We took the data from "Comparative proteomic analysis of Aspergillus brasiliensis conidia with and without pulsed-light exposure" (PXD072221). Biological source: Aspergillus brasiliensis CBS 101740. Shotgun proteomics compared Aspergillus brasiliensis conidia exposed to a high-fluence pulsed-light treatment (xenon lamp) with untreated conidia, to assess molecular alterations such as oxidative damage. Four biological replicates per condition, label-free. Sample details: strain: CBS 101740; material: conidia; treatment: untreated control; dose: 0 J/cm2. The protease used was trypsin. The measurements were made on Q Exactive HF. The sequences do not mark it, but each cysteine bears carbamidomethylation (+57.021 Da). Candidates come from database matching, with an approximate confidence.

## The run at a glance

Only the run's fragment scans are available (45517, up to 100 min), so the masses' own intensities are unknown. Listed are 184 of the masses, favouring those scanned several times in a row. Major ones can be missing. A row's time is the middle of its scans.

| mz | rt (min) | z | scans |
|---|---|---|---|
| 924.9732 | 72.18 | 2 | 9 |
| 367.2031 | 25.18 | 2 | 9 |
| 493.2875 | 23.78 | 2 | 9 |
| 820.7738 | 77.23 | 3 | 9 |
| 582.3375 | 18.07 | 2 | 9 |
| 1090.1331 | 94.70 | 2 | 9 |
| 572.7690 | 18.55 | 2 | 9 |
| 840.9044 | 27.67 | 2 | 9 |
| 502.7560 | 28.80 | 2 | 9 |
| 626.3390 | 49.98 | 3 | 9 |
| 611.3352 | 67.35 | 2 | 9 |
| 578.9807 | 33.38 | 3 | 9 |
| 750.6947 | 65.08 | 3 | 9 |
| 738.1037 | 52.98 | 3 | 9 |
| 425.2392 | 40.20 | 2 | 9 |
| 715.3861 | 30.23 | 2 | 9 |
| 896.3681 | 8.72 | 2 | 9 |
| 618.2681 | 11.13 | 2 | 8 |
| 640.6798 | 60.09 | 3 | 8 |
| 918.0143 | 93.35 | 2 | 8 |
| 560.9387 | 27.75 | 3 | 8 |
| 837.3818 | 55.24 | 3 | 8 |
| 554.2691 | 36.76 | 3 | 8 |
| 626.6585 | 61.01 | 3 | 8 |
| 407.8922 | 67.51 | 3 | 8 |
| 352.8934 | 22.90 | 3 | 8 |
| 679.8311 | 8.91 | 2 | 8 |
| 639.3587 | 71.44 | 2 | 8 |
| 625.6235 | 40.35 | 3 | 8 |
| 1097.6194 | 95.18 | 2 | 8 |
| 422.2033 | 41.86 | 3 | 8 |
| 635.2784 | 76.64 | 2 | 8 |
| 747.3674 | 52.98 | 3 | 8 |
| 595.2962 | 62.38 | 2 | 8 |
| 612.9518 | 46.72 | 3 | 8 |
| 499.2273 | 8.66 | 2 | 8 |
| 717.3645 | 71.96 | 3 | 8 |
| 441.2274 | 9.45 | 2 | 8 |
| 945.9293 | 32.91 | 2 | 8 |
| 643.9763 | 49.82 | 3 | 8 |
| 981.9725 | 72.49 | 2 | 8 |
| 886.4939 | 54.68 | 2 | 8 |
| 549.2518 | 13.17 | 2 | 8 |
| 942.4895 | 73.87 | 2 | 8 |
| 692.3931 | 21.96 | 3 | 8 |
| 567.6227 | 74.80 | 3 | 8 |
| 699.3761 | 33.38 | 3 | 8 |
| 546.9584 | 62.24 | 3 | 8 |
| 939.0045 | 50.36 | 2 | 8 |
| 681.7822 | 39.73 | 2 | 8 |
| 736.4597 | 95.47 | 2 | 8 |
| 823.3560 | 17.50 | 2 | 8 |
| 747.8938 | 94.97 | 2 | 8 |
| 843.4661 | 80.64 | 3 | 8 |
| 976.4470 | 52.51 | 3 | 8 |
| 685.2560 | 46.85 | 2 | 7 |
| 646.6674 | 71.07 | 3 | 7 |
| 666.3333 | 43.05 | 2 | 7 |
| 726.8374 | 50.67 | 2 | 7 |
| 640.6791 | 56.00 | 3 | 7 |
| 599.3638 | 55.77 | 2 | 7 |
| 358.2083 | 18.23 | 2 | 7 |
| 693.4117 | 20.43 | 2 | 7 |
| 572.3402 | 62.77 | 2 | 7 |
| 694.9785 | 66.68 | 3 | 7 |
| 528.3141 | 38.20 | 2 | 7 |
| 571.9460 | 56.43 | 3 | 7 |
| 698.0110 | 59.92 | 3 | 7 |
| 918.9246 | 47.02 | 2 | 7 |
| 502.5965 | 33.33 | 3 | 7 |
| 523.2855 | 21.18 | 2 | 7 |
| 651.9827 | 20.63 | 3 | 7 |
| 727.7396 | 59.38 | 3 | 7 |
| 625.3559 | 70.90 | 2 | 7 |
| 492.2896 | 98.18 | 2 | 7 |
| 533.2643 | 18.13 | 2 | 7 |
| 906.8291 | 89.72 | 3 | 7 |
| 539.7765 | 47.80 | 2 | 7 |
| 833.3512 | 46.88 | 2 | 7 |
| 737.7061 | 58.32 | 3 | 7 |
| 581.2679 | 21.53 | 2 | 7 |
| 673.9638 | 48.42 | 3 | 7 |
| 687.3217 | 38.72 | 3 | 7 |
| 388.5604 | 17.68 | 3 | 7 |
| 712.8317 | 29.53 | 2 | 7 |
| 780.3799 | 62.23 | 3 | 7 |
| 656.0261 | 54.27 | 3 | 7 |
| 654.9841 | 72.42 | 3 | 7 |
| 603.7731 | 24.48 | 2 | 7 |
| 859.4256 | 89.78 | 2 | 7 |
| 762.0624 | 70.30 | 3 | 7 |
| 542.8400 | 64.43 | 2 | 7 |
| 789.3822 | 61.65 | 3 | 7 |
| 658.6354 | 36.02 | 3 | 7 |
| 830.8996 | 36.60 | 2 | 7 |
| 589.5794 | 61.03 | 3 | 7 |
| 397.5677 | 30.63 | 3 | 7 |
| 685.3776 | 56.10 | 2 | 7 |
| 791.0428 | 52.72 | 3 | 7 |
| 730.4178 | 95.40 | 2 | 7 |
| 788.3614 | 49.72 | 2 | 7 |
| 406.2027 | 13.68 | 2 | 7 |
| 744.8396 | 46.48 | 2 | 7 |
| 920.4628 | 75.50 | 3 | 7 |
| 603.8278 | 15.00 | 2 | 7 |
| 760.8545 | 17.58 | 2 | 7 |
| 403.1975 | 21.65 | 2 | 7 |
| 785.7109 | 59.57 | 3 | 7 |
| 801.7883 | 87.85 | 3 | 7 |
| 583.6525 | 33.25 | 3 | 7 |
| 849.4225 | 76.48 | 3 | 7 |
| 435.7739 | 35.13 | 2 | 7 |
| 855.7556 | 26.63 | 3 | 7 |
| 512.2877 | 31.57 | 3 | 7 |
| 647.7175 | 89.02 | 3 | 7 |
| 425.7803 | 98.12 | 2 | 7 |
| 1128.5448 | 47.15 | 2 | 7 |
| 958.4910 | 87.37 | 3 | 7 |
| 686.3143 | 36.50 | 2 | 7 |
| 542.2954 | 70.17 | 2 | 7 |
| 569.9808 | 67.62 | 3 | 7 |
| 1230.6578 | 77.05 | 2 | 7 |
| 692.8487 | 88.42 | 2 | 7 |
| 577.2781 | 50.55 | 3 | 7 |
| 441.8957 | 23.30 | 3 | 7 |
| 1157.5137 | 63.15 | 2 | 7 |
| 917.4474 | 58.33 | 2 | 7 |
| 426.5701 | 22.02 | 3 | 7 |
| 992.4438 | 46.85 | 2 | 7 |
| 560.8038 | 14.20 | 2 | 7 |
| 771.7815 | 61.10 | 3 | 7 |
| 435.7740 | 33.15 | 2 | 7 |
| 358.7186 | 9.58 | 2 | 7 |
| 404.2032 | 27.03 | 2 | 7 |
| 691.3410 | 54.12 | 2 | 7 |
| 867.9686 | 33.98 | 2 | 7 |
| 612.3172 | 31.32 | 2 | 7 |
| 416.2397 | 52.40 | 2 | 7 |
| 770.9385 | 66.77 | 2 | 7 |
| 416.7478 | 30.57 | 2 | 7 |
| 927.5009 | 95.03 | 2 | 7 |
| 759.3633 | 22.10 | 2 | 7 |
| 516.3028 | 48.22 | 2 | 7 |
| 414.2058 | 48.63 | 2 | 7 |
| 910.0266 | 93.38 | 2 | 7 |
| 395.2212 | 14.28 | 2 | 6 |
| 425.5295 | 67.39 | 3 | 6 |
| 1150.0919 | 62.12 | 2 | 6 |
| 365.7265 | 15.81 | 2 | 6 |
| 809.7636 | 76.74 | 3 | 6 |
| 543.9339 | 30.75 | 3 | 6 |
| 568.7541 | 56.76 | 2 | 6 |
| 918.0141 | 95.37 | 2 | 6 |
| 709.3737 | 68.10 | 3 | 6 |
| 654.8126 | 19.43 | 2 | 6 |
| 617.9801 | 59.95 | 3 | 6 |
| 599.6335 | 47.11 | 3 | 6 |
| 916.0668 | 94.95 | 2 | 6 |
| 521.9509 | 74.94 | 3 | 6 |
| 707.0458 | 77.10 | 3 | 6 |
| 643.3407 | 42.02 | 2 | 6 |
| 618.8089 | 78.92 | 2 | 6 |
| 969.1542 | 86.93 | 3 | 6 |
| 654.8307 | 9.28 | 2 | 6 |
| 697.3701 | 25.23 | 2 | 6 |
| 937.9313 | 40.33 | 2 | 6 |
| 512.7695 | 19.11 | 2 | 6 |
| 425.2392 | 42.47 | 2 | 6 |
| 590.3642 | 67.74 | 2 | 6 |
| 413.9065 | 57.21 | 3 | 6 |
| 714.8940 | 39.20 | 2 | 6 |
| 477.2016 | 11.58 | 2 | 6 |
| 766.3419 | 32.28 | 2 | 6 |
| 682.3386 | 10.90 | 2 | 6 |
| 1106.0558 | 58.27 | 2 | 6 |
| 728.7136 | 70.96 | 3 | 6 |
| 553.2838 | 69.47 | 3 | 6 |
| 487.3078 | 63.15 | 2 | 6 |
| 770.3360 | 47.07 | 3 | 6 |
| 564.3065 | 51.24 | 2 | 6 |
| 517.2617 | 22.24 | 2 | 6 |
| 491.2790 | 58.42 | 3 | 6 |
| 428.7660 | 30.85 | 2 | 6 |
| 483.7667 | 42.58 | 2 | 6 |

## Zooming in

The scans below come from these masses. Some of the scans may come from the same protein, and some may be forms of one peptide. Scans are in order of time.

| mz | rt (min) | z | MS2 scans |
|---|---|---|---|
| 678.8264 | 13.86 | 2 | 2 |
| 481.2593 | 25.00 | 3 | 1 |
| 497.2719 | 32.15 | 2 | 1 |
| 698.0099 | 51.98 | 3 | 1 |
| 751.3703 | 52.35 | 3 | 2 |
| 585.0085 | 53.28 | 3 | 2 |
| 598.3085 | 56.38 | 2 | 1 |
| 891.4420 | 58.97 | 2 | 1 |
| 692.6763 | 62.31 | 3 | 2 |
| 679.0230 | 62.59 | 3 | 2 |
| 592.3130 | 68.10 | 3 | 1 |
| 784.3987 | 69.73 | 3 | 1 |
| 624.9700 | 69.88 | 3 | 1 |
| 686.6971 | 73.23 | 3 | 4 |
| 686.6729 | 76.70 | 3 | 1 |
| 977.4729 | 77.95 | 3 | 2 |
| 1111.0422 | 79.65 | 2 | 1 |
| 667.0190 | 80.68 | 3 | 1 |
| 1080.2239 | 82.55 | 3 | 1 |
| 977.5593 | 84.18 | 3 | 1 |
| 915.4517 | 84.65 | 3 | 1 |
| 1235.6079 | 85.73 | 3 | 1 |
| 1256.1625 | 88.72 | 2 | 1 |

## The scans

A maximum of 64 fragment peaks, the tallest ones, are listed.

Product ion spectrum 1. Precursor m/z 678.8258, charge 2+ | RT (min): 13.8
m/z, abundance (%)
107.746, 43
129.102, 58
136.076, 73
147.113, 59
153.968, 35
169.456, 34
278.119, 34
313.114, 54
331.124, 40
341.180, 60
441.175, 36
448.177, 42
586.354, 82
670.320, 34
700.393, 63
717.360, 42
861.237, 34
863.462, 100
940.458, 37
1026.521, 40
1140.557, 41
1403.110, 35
Peptide: ESNYYNPDKVK, probability 99%
From: Clathrin heavy chain (ASPBRDRAFT_75887, A0A1L9UI58)
What each peak is:
y1 +K 147.113
y5 586.354
y6 +N 700.393
y7 +Y 863.462
y8 +Y 1026.521
y9 +N 1140.557
b3 +ESN 331.124
y1-H2O 129.102
b3-H2O 313.114
parent-NH3(2+) 670.320
internal-PDK 341.180
internal-NYY 441.175
imm(Y) 136.076

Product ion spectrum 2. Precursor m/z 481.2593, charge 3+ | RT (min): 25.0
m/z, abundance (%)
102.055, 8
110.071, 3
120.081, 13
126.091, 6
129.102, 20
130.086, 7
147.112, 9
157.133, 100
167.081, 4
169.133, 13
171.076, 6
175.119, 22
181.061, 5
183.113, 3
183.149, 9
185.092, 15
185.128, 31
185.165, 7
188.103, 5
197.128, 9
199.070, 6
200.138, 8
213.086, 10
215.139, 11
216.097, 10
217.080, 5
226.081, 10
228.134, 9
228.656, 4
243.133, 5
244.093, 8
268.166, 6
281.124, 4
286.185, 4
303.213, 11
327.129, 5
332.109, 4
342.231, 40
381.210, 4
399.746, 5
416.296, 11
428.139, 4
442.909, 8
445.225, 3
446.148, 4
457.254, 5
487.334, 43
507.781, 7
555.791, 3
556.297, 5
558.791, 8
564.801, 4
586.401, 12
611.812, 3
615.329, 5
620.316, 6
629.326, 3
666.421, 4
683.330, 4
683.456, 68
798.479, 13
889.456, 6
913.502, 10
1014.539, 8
Peptide: ALENTDDPVAIKR, probability 99%
From: Clathrin heavy chain (ASPBRDRAFT_75887, A0A1L9UI58)
What each peak is:
y1 +R 175.119
y2 +K 303.213
y3 +I 416.296
y4 +A 487.334
y5 +V 586.401
y6 +P 683.456
y6(2+) 342.231
y7 +D 798.479
y7(2+) 399.746
y8 +D 913.502
y8(2+) 457.254
y9 +T 1014.539
y9(2+) 507.781
y10(2+) +N 564.801
y11(2+) +E 629.326
b2 +AL 185.128
y2-NH3 286.185
y3-NH3(2+) 200.138
y6-NH3 666.421
y10-H2O(2+) 555.791
y10-NH3(2+) 556.297
y11-H2O(2+) 620.316
a2 157.133
internal-PV-CO 169.133
internal-DP-CO 185.092
internal-NT-CO 188.103
internal-PV 197.128
internal-TD-H2O 199.070
internal-DP 213.086
internal-LE-CO 215.139
internal-NT 216.097
internal-TD 217.080
internal-EN-H2O 226.081
internal-LE 243.133
internal-EN 244.093
internal-PVA 268.166
internal-TDD 332.109
internal-NTDD 446.148
imm(E) 102.055

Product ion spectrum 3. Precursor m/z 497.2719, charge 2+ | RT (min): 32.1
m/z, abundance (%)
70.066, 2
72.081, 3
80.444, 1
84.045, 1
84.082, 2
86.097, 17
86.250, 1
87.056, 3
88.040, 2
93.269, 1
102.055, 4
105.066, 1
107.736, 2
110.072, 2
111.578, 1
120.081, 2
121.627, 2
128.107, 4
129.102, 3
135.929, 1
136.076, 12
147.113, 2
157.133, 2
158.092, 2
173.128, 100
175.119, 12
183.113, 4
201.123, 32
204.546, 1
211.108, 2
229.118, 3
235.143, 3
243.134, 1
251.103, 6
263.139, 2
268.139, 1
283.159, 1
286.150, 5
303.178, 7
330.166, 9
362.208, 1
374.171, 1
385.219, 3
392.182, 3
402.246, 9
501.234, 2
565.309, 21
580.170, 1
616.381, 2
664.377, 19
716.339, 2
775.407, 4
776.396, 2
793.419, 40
Peptide: SIEVYVQR, probability 99%
From: Clathrin heavy chain (ASPBRDRAFT_75887, A0A1L9UI58)
What each peak is:
y1 +R 175.119
y2 +Q 303.178
y3 +V 402.246
y4 +Y 565.309
y4(2+) 283.159
y5 +V 664.377
y6 +E 793.419
b2 +SI 201.123
b3 +E 330.166
y1-NH3 158.092
y2-NH3 286.150
y3-NH3 385.219
y6-H2O 775.407
y6-NH3 776.396
b2-H2O 183.113
a2 173.128
internal-EV-H2O 211.108
internal-EV 229.118
internal-VY-CO 235.143
internal-IE 243.134
internal-VY 263.139
internal-VYV 362.208
internal-EVY-H2O 374.171
internal-EVY 392.182
imm(V) 72.081
imm(E-H2O) 84.045
imm(L/I) 86.097
imm(E) 102.055
imm(Y) 136.076

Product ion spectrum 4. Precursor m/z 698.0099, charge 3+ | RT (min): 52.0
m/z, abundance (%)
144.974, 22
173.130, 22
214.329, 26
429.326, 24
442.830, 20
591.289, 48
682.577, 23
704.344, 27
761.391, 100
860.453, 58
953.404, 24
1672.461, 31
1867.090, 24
Peptide: VNDDEKWM(ox)VVVGISSQGGR, probability 60%; alternatively other, probability 40%
From: Clathrin heavy chain (ASPBRDRAFT_75887, A0A1L9UI58), if the peptide is right
What each peak is:
y6 591.289
y8 +GI 761.391
y9 +V 860.453

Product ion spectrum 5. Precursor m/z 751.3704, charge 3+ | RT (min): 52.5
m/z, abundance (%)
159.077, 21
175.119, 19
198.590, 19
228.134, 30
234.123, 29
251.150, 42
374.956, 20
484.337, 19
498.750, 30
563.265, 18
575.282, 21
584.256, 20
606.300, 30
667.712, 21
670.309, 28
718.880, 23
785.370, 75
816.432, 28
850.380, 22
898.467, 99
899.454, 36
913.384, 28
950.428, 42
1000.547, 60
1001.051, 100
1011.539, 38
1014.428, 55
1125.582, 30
Peptide: KGQNDLELINITNENAM(ox)YR, probability 90%
From: Clathrin heavy chain (ASPBRDRAFT_75887, A0A1L9UI58)
What each peak is:
y1 +R 175.119
y5 670.309
y7 +NE 913.384
y8 +T 1014.428
b7 785.370
b8 +L 898.467
b9 +I 1011.539
b10 +N 1125.582
y5-CH4SO 606.300
y8-CH4SO 950.428
b13-NH3(2+) 718.880

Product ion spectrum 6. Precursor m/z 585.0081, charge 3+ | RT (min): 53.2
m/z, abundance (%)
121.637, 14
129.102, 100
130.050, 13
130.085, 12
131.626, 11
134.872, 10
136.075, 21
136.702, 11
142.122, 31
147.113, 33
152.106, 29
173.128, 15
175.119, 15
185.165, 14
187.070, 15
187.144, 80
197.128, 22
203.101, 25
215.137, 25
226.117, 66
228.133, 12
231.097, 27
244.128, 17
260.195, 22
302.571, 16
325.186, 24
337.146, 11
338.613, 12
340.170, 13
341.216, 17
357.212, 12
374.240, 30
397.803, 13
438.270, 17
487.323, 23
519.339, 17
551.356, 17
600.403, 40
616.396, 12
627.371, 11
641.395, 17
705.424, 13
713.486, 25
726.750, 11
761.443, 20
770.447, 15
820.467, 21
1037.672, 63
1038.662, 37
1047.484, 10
Peptide: LTEEDKPQVIIINLK, probability 99%
From: Clathrin heavy chain (ASPBRDRAFT_75887, A0A1L9UI58)
What each peak is:
y1 +K 147.113
y2 +L 260.195
y3 +N 374.240
y4 +I 487.323
y5 +I 600.403
y6 +I 713.486
y9 +PQV 1037.672
y9(2+) 519.339
y12(2+) +EDK 705.424
y14(2+) +TE 820.467
b2 +LT 215.137
y1-H2O 129.102
y1-NH3 130.085
y3-NH3 357.212
b2-H2O 197.128
a2 187.144
internal-PQV 325.186
internal-QVI 341.216
internal-PQVI 438.270
internal-PQVII 551.356

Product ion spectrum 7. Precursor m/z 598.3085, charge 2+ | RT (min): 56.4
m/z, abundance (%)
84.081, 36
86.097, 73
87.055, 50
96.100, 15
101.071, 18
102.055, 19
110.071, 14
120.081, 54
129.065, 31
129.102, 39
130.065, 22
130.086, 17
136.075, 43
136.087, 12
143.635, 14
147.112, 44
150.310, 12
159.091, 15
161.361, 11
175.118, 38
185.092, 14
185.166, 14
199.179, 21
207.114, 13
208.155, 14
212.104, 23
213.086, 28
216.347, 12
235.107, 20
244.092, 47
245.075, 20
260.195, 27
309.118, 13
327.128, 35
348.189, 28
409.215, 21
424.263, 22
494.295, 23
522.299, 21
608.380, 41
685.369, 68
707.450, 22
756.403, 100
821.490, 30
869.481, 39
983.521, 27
Peptide: DPNLAYIAYR, probability 99%
From: Clathrin heavy chain (ASPBRDRAFT_75887, A0A1L9UI58)
What each peak is:
y1 +R 175.118
y3 +AY 409.215
y4 +I 522.299
y5 +Y 685.369
y6 +A 756.403
y7 +L 869.481
y8 +N 983.521
b2 +DP 213.086
b3 +N 327.128
b3-H2O 309.118
a2 185.092
internal-LAY 348.189
imm(L/I) 86.097
imm(N) 87.055
imm(Y) 136.075

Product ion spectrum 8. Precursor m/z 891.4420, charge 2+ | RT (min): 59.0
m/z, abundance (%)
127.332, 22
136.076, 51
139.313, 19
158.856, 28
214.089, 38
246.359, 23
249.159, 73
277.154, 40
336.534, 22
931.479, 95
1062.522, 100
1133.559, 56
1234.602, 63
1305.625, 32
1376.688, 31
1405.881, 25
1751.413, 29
Peptide: YIEAATAMGQITEVER, probability 90%
From: Clathrin heavy chain (ASPBRDRAFT_75887, A0A1L9UI58)
What each peak is:
y8 931.479
y9 +M 1062.522
y10 +A 1133.559
y11 +T 1234.602
y12 +A 1305.625
y13 +A 1376.688
b2 +YI 277.154
a2 249.159
imm(Y) 136.076

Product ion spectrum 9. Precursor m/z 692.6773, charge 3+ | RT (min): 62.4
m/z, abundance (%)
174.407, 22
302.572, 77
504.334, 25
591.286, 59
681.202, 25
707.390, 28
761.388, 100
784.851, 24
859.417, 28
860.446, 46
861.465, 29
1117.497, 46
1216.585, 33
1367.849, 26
Peptide: VNDDEKWMVVVGISSQGGR, probability 60%; alternatively other, probability 40%
From: Clathrin heavy chain (ASPBRDRAFT_75887, A0A1L9UI58), if the peptide is right
What each peak is:
y6 591.286
y8 +GI 761.388
y9 +V 860.446
b9 1117.497
b10 +V 1216.585

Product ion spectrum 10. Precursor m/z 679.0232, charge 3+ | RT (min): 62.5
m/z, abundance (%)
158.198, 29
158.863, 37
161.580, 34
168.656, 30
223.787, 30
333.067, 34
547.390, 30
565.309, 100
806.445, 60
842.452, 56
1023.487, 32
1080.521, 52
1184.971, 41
Peptide: VFDRLPNLGGCQIINYR, probability 90%
From: Clathrin heavy chain (ASPBRDRAFT_75887, A0A1L9UI58)
What each peak is:
y4 565.309
y6 +QI 806.445
y8 +GC 1023.487
y9 +G 1080.521
b7 842.452

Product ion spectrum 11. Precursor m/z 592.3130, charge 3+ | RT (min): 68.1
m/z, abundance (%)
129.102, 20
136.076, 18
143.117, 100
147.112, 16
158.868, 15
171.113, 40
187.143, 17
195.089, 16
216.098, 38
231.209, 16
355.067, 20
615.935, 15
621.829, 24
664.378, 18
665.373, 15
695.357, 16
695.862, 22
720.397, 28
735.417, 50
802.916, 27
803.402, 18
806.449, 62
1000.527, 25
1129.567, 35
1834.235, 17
Peptide: GISQFIEGHAAAFASIR, probability 99%
From: Clathrin heavy chain (ASPBRDRAFT_75887, A0A1L9UI58)
What each peak is:
y6 664.378
y7 +A 735.417
y8 +A 806.449
y10 +GH 1000.527
y11 +E 1129.567
y12(2+) +I 621.829
y13(2+) +F 695.357
y15(2+) +SQ 802.916
b2 +GI 171.113
a2 143.117
internal-SQ 216.098
y13(2+) iso1 695.862

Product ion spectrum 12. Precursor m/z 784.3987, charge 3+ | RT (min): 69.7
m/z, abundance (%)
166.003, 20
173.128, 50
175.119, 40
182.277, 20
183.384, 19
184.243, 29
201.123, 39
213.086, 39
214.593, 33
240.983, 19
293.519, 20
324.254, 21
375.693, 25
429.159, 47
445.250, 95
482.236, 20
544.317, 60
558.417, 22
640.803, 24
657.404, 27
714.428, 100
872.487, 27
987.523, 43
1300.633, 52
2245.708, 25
Peptide: ISSETIFTTAPDTDSAGLVGVNR, probability 90%
From: Clathrin heavy chain (ASPBRDRAFT_75887, A0A1L9UI58)
What each peak is:
y1 +R 175.119
y4 +GVN 445.250
y5 +V 544.317
y6 +L 657.404
y7 +G 714.428
y9 +SA 872.487
y10 +D 987.523
y13 +PDT 1300.633
b2 +IS 201.123
a2 173.128
internal-PD 213.086
internal-PDTD 429.159

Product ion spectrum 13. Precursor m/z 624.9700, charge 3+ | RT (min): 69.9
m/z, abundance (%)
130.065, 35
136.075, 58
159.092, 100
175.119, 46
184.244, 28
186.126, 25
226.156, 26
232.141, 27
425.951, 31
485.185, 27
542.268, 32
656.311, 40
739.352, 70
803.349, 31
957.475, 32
Peptide: TDKLSPEWLM(ox)NYFGR, probability 90%
From: Clathrin heavy chain (ASPBRDRAFT_75887, A0A1L9UI58)
What each peak is:
y1 +R 175.119
y2 +G 232.141
y4 +YF 542.268
y5 +N 656.311
y6 +M(ox) 803.349
b8 957.475
y6-CH4SO 739.352
imm(Y) 136.075
imm(W) 159.092

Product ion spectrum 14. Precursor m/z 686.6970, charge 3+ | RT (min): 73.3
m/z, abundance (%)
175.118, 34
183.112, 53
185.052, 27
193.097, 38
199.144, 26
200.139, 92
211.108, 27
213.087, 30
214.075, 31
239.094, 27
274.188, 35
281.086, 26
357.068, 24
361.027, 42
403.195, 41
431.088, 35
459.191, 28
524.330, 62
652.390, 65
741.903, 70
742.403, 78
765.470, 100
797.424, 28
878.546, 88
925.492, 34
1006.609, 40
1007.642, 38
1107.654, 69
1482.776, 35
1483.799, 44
Peptide: QVGYQPDYTQLLQHIVR, probability 99%
From: Clathrin heavy chain (ASPBRDRAFT_75887, A0A1L9UI58)
What each peak is:
y1 +R 175.118
y2 +V 274.188
y4 +HI 524.330
y5 +Q 652.390
y6 +L 765.470
y7 +L 878.546
y8 +Q 1006.609
y9 +T 1107.654
y12(2+) +PDY 741.903
y13-NH3(2+) 797.424
b2-NH3 211.108
a2 200.139
internal-PD 213.087
y12(2+) iso1 742.403

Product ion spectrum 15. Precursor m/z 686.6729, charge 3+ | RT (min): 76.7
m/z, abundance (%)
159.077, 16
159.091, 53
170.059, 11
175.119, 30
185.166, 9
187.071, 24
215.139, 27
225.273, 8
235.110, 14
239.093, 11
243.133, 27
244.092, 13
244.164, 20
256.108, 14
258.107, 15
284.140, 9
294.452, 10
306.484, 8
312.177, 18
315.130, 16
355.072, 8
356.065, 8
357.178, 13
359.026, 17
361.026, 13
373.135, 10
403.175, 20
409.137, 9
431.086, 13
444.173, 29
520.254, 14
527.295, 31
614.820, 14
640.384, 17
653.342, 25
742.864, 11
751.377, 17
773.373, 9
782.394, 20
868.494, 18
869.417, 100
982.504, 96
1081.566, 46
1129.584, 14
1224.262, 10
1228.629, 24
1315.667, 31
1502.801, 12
Peptide: ADQEIWSFVLSENNLHR, probability 99%
From: Clathrin heavy chain (ASPBRDRAFT_75887, A0A1L9UI58)
What each peak is:
y1 +R 175.119
y2 +H 312.177
y5 +NNL 653.342
y6 +E 782.394
y7 +S 869.417
y8 +L 982.504
y9 +V 1081.566
y10 +F 1228.629
y10(2+) 614.820
y11 +S 1315.667
y12(2+) +W 751.377
b2 +AD 187.071
b3 +Q 315.130
b4 +E 444.173
y12-NH3(2+) 742.864
a2 159.077
internal-EI-CO 215.139
internal-EI 243.133
internal-DQ 244.092
internal-QE 258.107
internal-DQE 373.135
internal-WSFV 520.254
imm(W) 159.091

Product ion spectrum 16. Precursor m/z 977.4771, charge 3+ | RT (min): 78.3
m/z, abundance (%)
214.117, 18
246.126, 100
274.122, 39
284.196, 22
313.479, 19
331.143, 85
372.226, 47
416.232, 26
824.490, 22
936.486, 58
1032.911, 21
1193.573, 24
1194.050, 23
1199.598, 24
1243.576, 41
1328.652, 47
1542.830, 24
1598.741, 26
Peptide: CLGLVTESSVFHWDVFDPTQTHPQK via the M+2 peak, probability 90%
From: Clathrin heavy chain (ASPBRDRAFT_75887, A0A1L9UI58)
What each peak is:
y3 +PQK 372.226
y8 936.486
y13 1598.741
b2 +CL 274.122
b3 +G 331.143
b11 1193.573
a2 246.126
internal-LGL 284.196

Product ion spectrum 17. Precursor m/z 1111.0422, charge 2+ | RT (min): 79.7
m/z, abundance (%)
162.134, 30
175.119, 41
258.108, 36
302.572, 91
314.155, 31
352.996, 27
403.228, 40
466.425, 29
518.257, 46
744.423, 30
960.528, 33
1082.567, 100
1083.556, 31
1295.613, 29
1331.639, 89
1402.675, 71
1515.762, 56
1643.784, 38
Peptide: GAEFATQLANEESGALIDLDR via the M+1 peak, probability 90%
From: Clathrin heavy chain (ASPBRDRAFT_75887, A0A1L9UI58)
What each peak is:
y1 +R 175.119
y3 +LD 403.228
y4 +D 518.257
y6 +LI 744.423
y12 1331.639
y13 +A 1402.675
y14 +L 1515.762
b3 +GAE 258.108

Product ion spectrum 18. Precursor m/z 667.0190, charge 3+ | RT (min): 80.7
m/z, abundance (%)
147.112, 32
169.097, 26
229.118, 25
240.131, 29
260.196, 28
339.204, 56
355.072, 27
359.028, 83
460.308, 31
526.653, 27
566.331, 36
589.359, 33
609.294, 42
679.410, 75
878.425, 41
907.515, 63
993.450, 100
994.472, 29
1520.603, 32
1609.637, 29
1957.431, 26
Peptide: APAVIGGLLDVDCEESIIK, probability 99%
From: Clathrin heavy chain (ASPBRDRAFT_75887, A0A1L9UI58)
What each peak is:
y1 +K 147.112
y2 +I 260.196
y4 +SI 460.308
y5 +E 589.359
y7 +CE 878.425
y8 +D 993.450
b2 +AP 169.097
b3 +A 240.131
b4 +V 339.204
b7 +IGG 566.331
b8 +L 679.410
b10 +LD 907.515
internal-LD 229.118

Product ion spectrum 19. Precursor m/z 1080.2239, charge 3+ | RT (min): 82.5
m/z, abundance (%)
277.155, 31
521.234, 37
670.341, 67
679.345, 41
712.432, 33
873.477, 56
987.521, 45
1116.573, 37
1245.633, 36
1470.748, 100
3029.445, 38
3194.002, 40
Peptide: KGQVLSVSVDENTIVQYLM(ox)ENPAMSGLAVK via the M+2 peak, probability 60%; alternatively other, probability 40%
From: Clathrin heavy chain (ASPBRDRAFT_75887, A0A1L9UI58), if the peptide is right
What each peak is:
y9 873.477
y10 +N 987.521
y11 +E 1116.573
b7 712.432
b13(2+) 679.345
b13-H2O(2+) 670.341
internal-YL 277.155

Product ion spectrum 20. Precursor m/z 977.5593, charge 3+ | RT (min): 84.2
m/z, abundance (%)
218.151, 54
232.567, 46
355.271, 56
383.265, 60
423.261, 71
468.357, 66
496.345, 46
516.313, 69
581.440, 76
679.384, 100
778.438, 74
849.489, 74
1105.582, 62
Peptide: LKLLLPFLEATLATGNQQQAVYNALAK via the M+2 peak, probability 85%; alternatively other, probability 15%
From: Clathrin heavy chain (ASPBRDRAFT_75887, A0A1L9UI58)
What each peak is:
y2 +AK 218.151
y5 +NAL 516.313
y6 +Y 679.384
y7 +V 778.438
y8 +A 849.489
y10 +QQ 1105.582
b3 +LKL 355.271
b4 +L 468.357
b5 +L 581.440

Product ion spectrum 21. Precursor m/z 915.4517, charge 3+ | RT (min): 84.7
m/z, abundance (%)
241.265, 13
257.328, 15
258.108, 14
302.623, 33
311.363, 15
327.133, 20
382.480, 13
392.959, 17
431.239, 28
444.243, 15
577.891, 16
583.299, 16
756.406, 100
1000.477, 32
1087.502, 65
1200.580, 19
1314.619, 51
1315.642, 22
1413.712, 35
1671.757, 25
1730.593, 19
Peptide: TAEGLYYYLGSIVNLSEDPEVHFK, probability 90%
From: Clathrin heavy chain (ASPBRDRAFT_75887, A0A1L9UI58)
What each peak is:
y3 +HFK 431.239
y6 +PEV 756.406
y8 +ED 1000.477
y9 +S 1087.502
y10 +L 1200.580
y11 +N 1314.619
y12 +V 1413.712
internal-AEG 258.108
internal-YY 327.133

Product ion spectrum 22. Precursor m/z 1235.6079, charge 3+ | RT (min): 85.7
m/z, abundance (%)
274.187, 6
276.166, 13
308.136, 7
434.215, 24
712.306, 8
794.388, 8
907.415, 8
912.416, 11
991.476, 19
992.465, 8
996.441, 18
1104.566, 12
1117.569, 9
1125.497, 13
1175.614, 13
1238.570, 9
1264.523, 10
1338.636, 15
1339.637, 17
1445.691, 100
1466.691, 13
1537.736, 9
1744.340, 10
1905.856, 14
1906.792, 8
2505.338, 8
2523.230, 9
Peptide: FTELLNLTNAEIAPASIGFNSCTLESDNFVCVR via the M+2 peak, probability 80%; alternatively other, probability 20%
From: Clathrin heavy chain (ASPBRDRAFT_75887, A0A1L9UI58), if the peptide is right
What each peak is:
y2 +VR 274.187
y3 +C 434.215
y6 +NFV 794.388
y8 +SD 996.441
y9 +E 1125.497
y10 +L 1238.570
y11 +T 1339.637
b10 1117.569

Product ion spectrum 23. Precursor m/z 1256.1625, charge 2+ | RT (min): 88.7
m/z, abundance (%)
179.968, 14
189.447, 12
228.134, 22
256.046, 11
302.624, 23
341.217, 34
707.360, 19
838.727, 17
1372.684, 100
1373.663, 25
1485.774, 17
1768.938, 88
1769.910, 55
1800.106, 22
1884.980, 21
Peptide: NLLSTVDPSVIPIDELVSEVESR, probability 60%; alternatively other, probability 40%
From: Clathrin heavy chain (ASPBRDRAFT_75887, A0A1L9UI58), if the peptide is right
What each peak is:
y12 1372.684
y13 +I 1485.774
y16 +PSV 1768.938
b2 +NL 228.134
b3 +L 341.217

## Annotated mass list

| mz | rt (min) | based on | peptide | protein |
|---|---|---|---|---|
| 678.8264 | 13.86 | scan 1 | ESNYYNPDKVK | Clathrin heavy chain (A0A1L9UI58) |
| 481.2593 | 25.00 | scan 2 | ALENTDDPVAIKR | Clathrin heavy chain (A0A1L9UI58) |
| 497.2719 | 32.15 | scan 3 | SIEVYVQR | Clathrin heavy chain (A0A1L9UI58) |
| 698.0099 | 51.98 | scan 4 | VNDDEKWM(ox)VVVGISSQGGR (uncertain) | Clathrin heavy chain (A0A1L9UI58), if the peptide is right |
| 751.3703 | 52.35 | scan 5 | KGQNDLELINITNENAM(ox)YR | Clathrin heavy chain (A0A1L9UI58) |
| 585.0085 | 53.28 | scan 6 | LTEEDKPQVIIINLK | Clathrin heavy chain (A0A1L9UI58) |
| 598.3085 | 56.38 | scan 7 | DPNLAYIAYR | Clathrin heavy chain (A0A1L9UI58) |
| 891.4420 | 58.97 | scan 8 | YIEAATAMGQITEVER | Clathrin heavy chain (A0A1L9UI58) |
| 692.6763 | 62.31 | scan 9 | VNDDEKWMVVVGISSQGGR (uncertain) | Clathrin heavy chain (A0A1L9UI58), if the peptide is right |
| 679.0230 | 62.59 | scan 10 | VFDRLPNLGGCQIINYR | Clathrin heavy chain (A0A1L9UI58) |
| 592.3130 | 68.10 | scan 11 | GISQFIEGHAAAFASIR | Clathrin heavy chain (A0A1L9UI58) |
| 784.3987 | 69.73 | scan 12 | ISSETIFTTAPDTDSAGLVGVNR | Clathrin heavy chain (A0A1L9UI58) |
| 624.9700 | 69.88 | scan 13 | TDKLSPEWLM(ox)NYFGR | Clathrin heavy chain (A0A1L9UI58) |
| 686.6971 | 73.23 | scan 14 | QVGYQPDYTQLLQHIVR | Clathrin heavy chain (A0A1L9UI58) |
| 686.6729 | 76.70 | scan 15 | ADQEIWSFVLSENNLHR | Clathrin heavy chain (A0A1L9UI58) |
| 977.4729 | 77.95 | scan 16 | CLGLVTESSVFHWDVFDPTQTHPQK via the M+2 peak | Clathrin heavy chain (A0A1L9UI58) |
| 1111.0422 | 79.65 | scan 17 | GAEFATQLANEESGALIDLDR via the M+1 peak | Clathrin heavy chain (A0A1L9UI58) |
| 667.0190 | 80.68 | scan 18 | APAVIGGLLDVDCEESIIK | Clathrin heavy chain (A0A1L9UI58) |
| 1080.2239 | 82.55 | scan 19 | KGQVLSVSVDENTIVQYLM(ox)ENPAMSGLAVK via the M+2 peak (uncertain) | Clathrin heavy chain (A0A1L9UI58), if the peptide is right |
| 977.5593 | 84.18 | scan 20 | LKLLLPFLEATLATGNQQQAVYNALAK via the M+2 peak | Clathrin heavy chain (A0A1L9UI58) |
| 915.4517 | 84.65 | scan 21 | TAEGLYYYLGSIVNLSEDPEVHFK | Clathrin heavy chain (A0A1L9UI58) |
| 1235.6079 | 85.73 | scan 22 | FTELLNLTNAEIAPASIGFNSCTLESDNFVCVR via the M+2 peak (uncertain) | Clathrin heavy chain (A0A1L9UI58), if the peptide is right |
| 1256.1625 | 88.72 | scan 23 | NLLSTVDPSVIPIDELVSEVESR (uncertain) | Clathrin heavy chain (A0A1L9UI58), if the peptide is right |

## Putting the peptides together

- Scans 1, 2, 3, 5, 6, 7, 8, 10, 11, 12, 13, 14, 15, 16, 17, 18, 20 and 21: 18 peptides of Clathrin heavy chain (ASPBRDRAFT_75887, A0A1L9UI58). These scans cover residues 43-57, 120-161, 193-209, 301-323, 510-526, 532-552, 630-642, 647-661, 711-750, 754-764, 803-810, 816-834, 860-886, 918-946 and 956-972 of its 1679 residues. Scans 4, 9, 19, 22 and 23 may belong here too.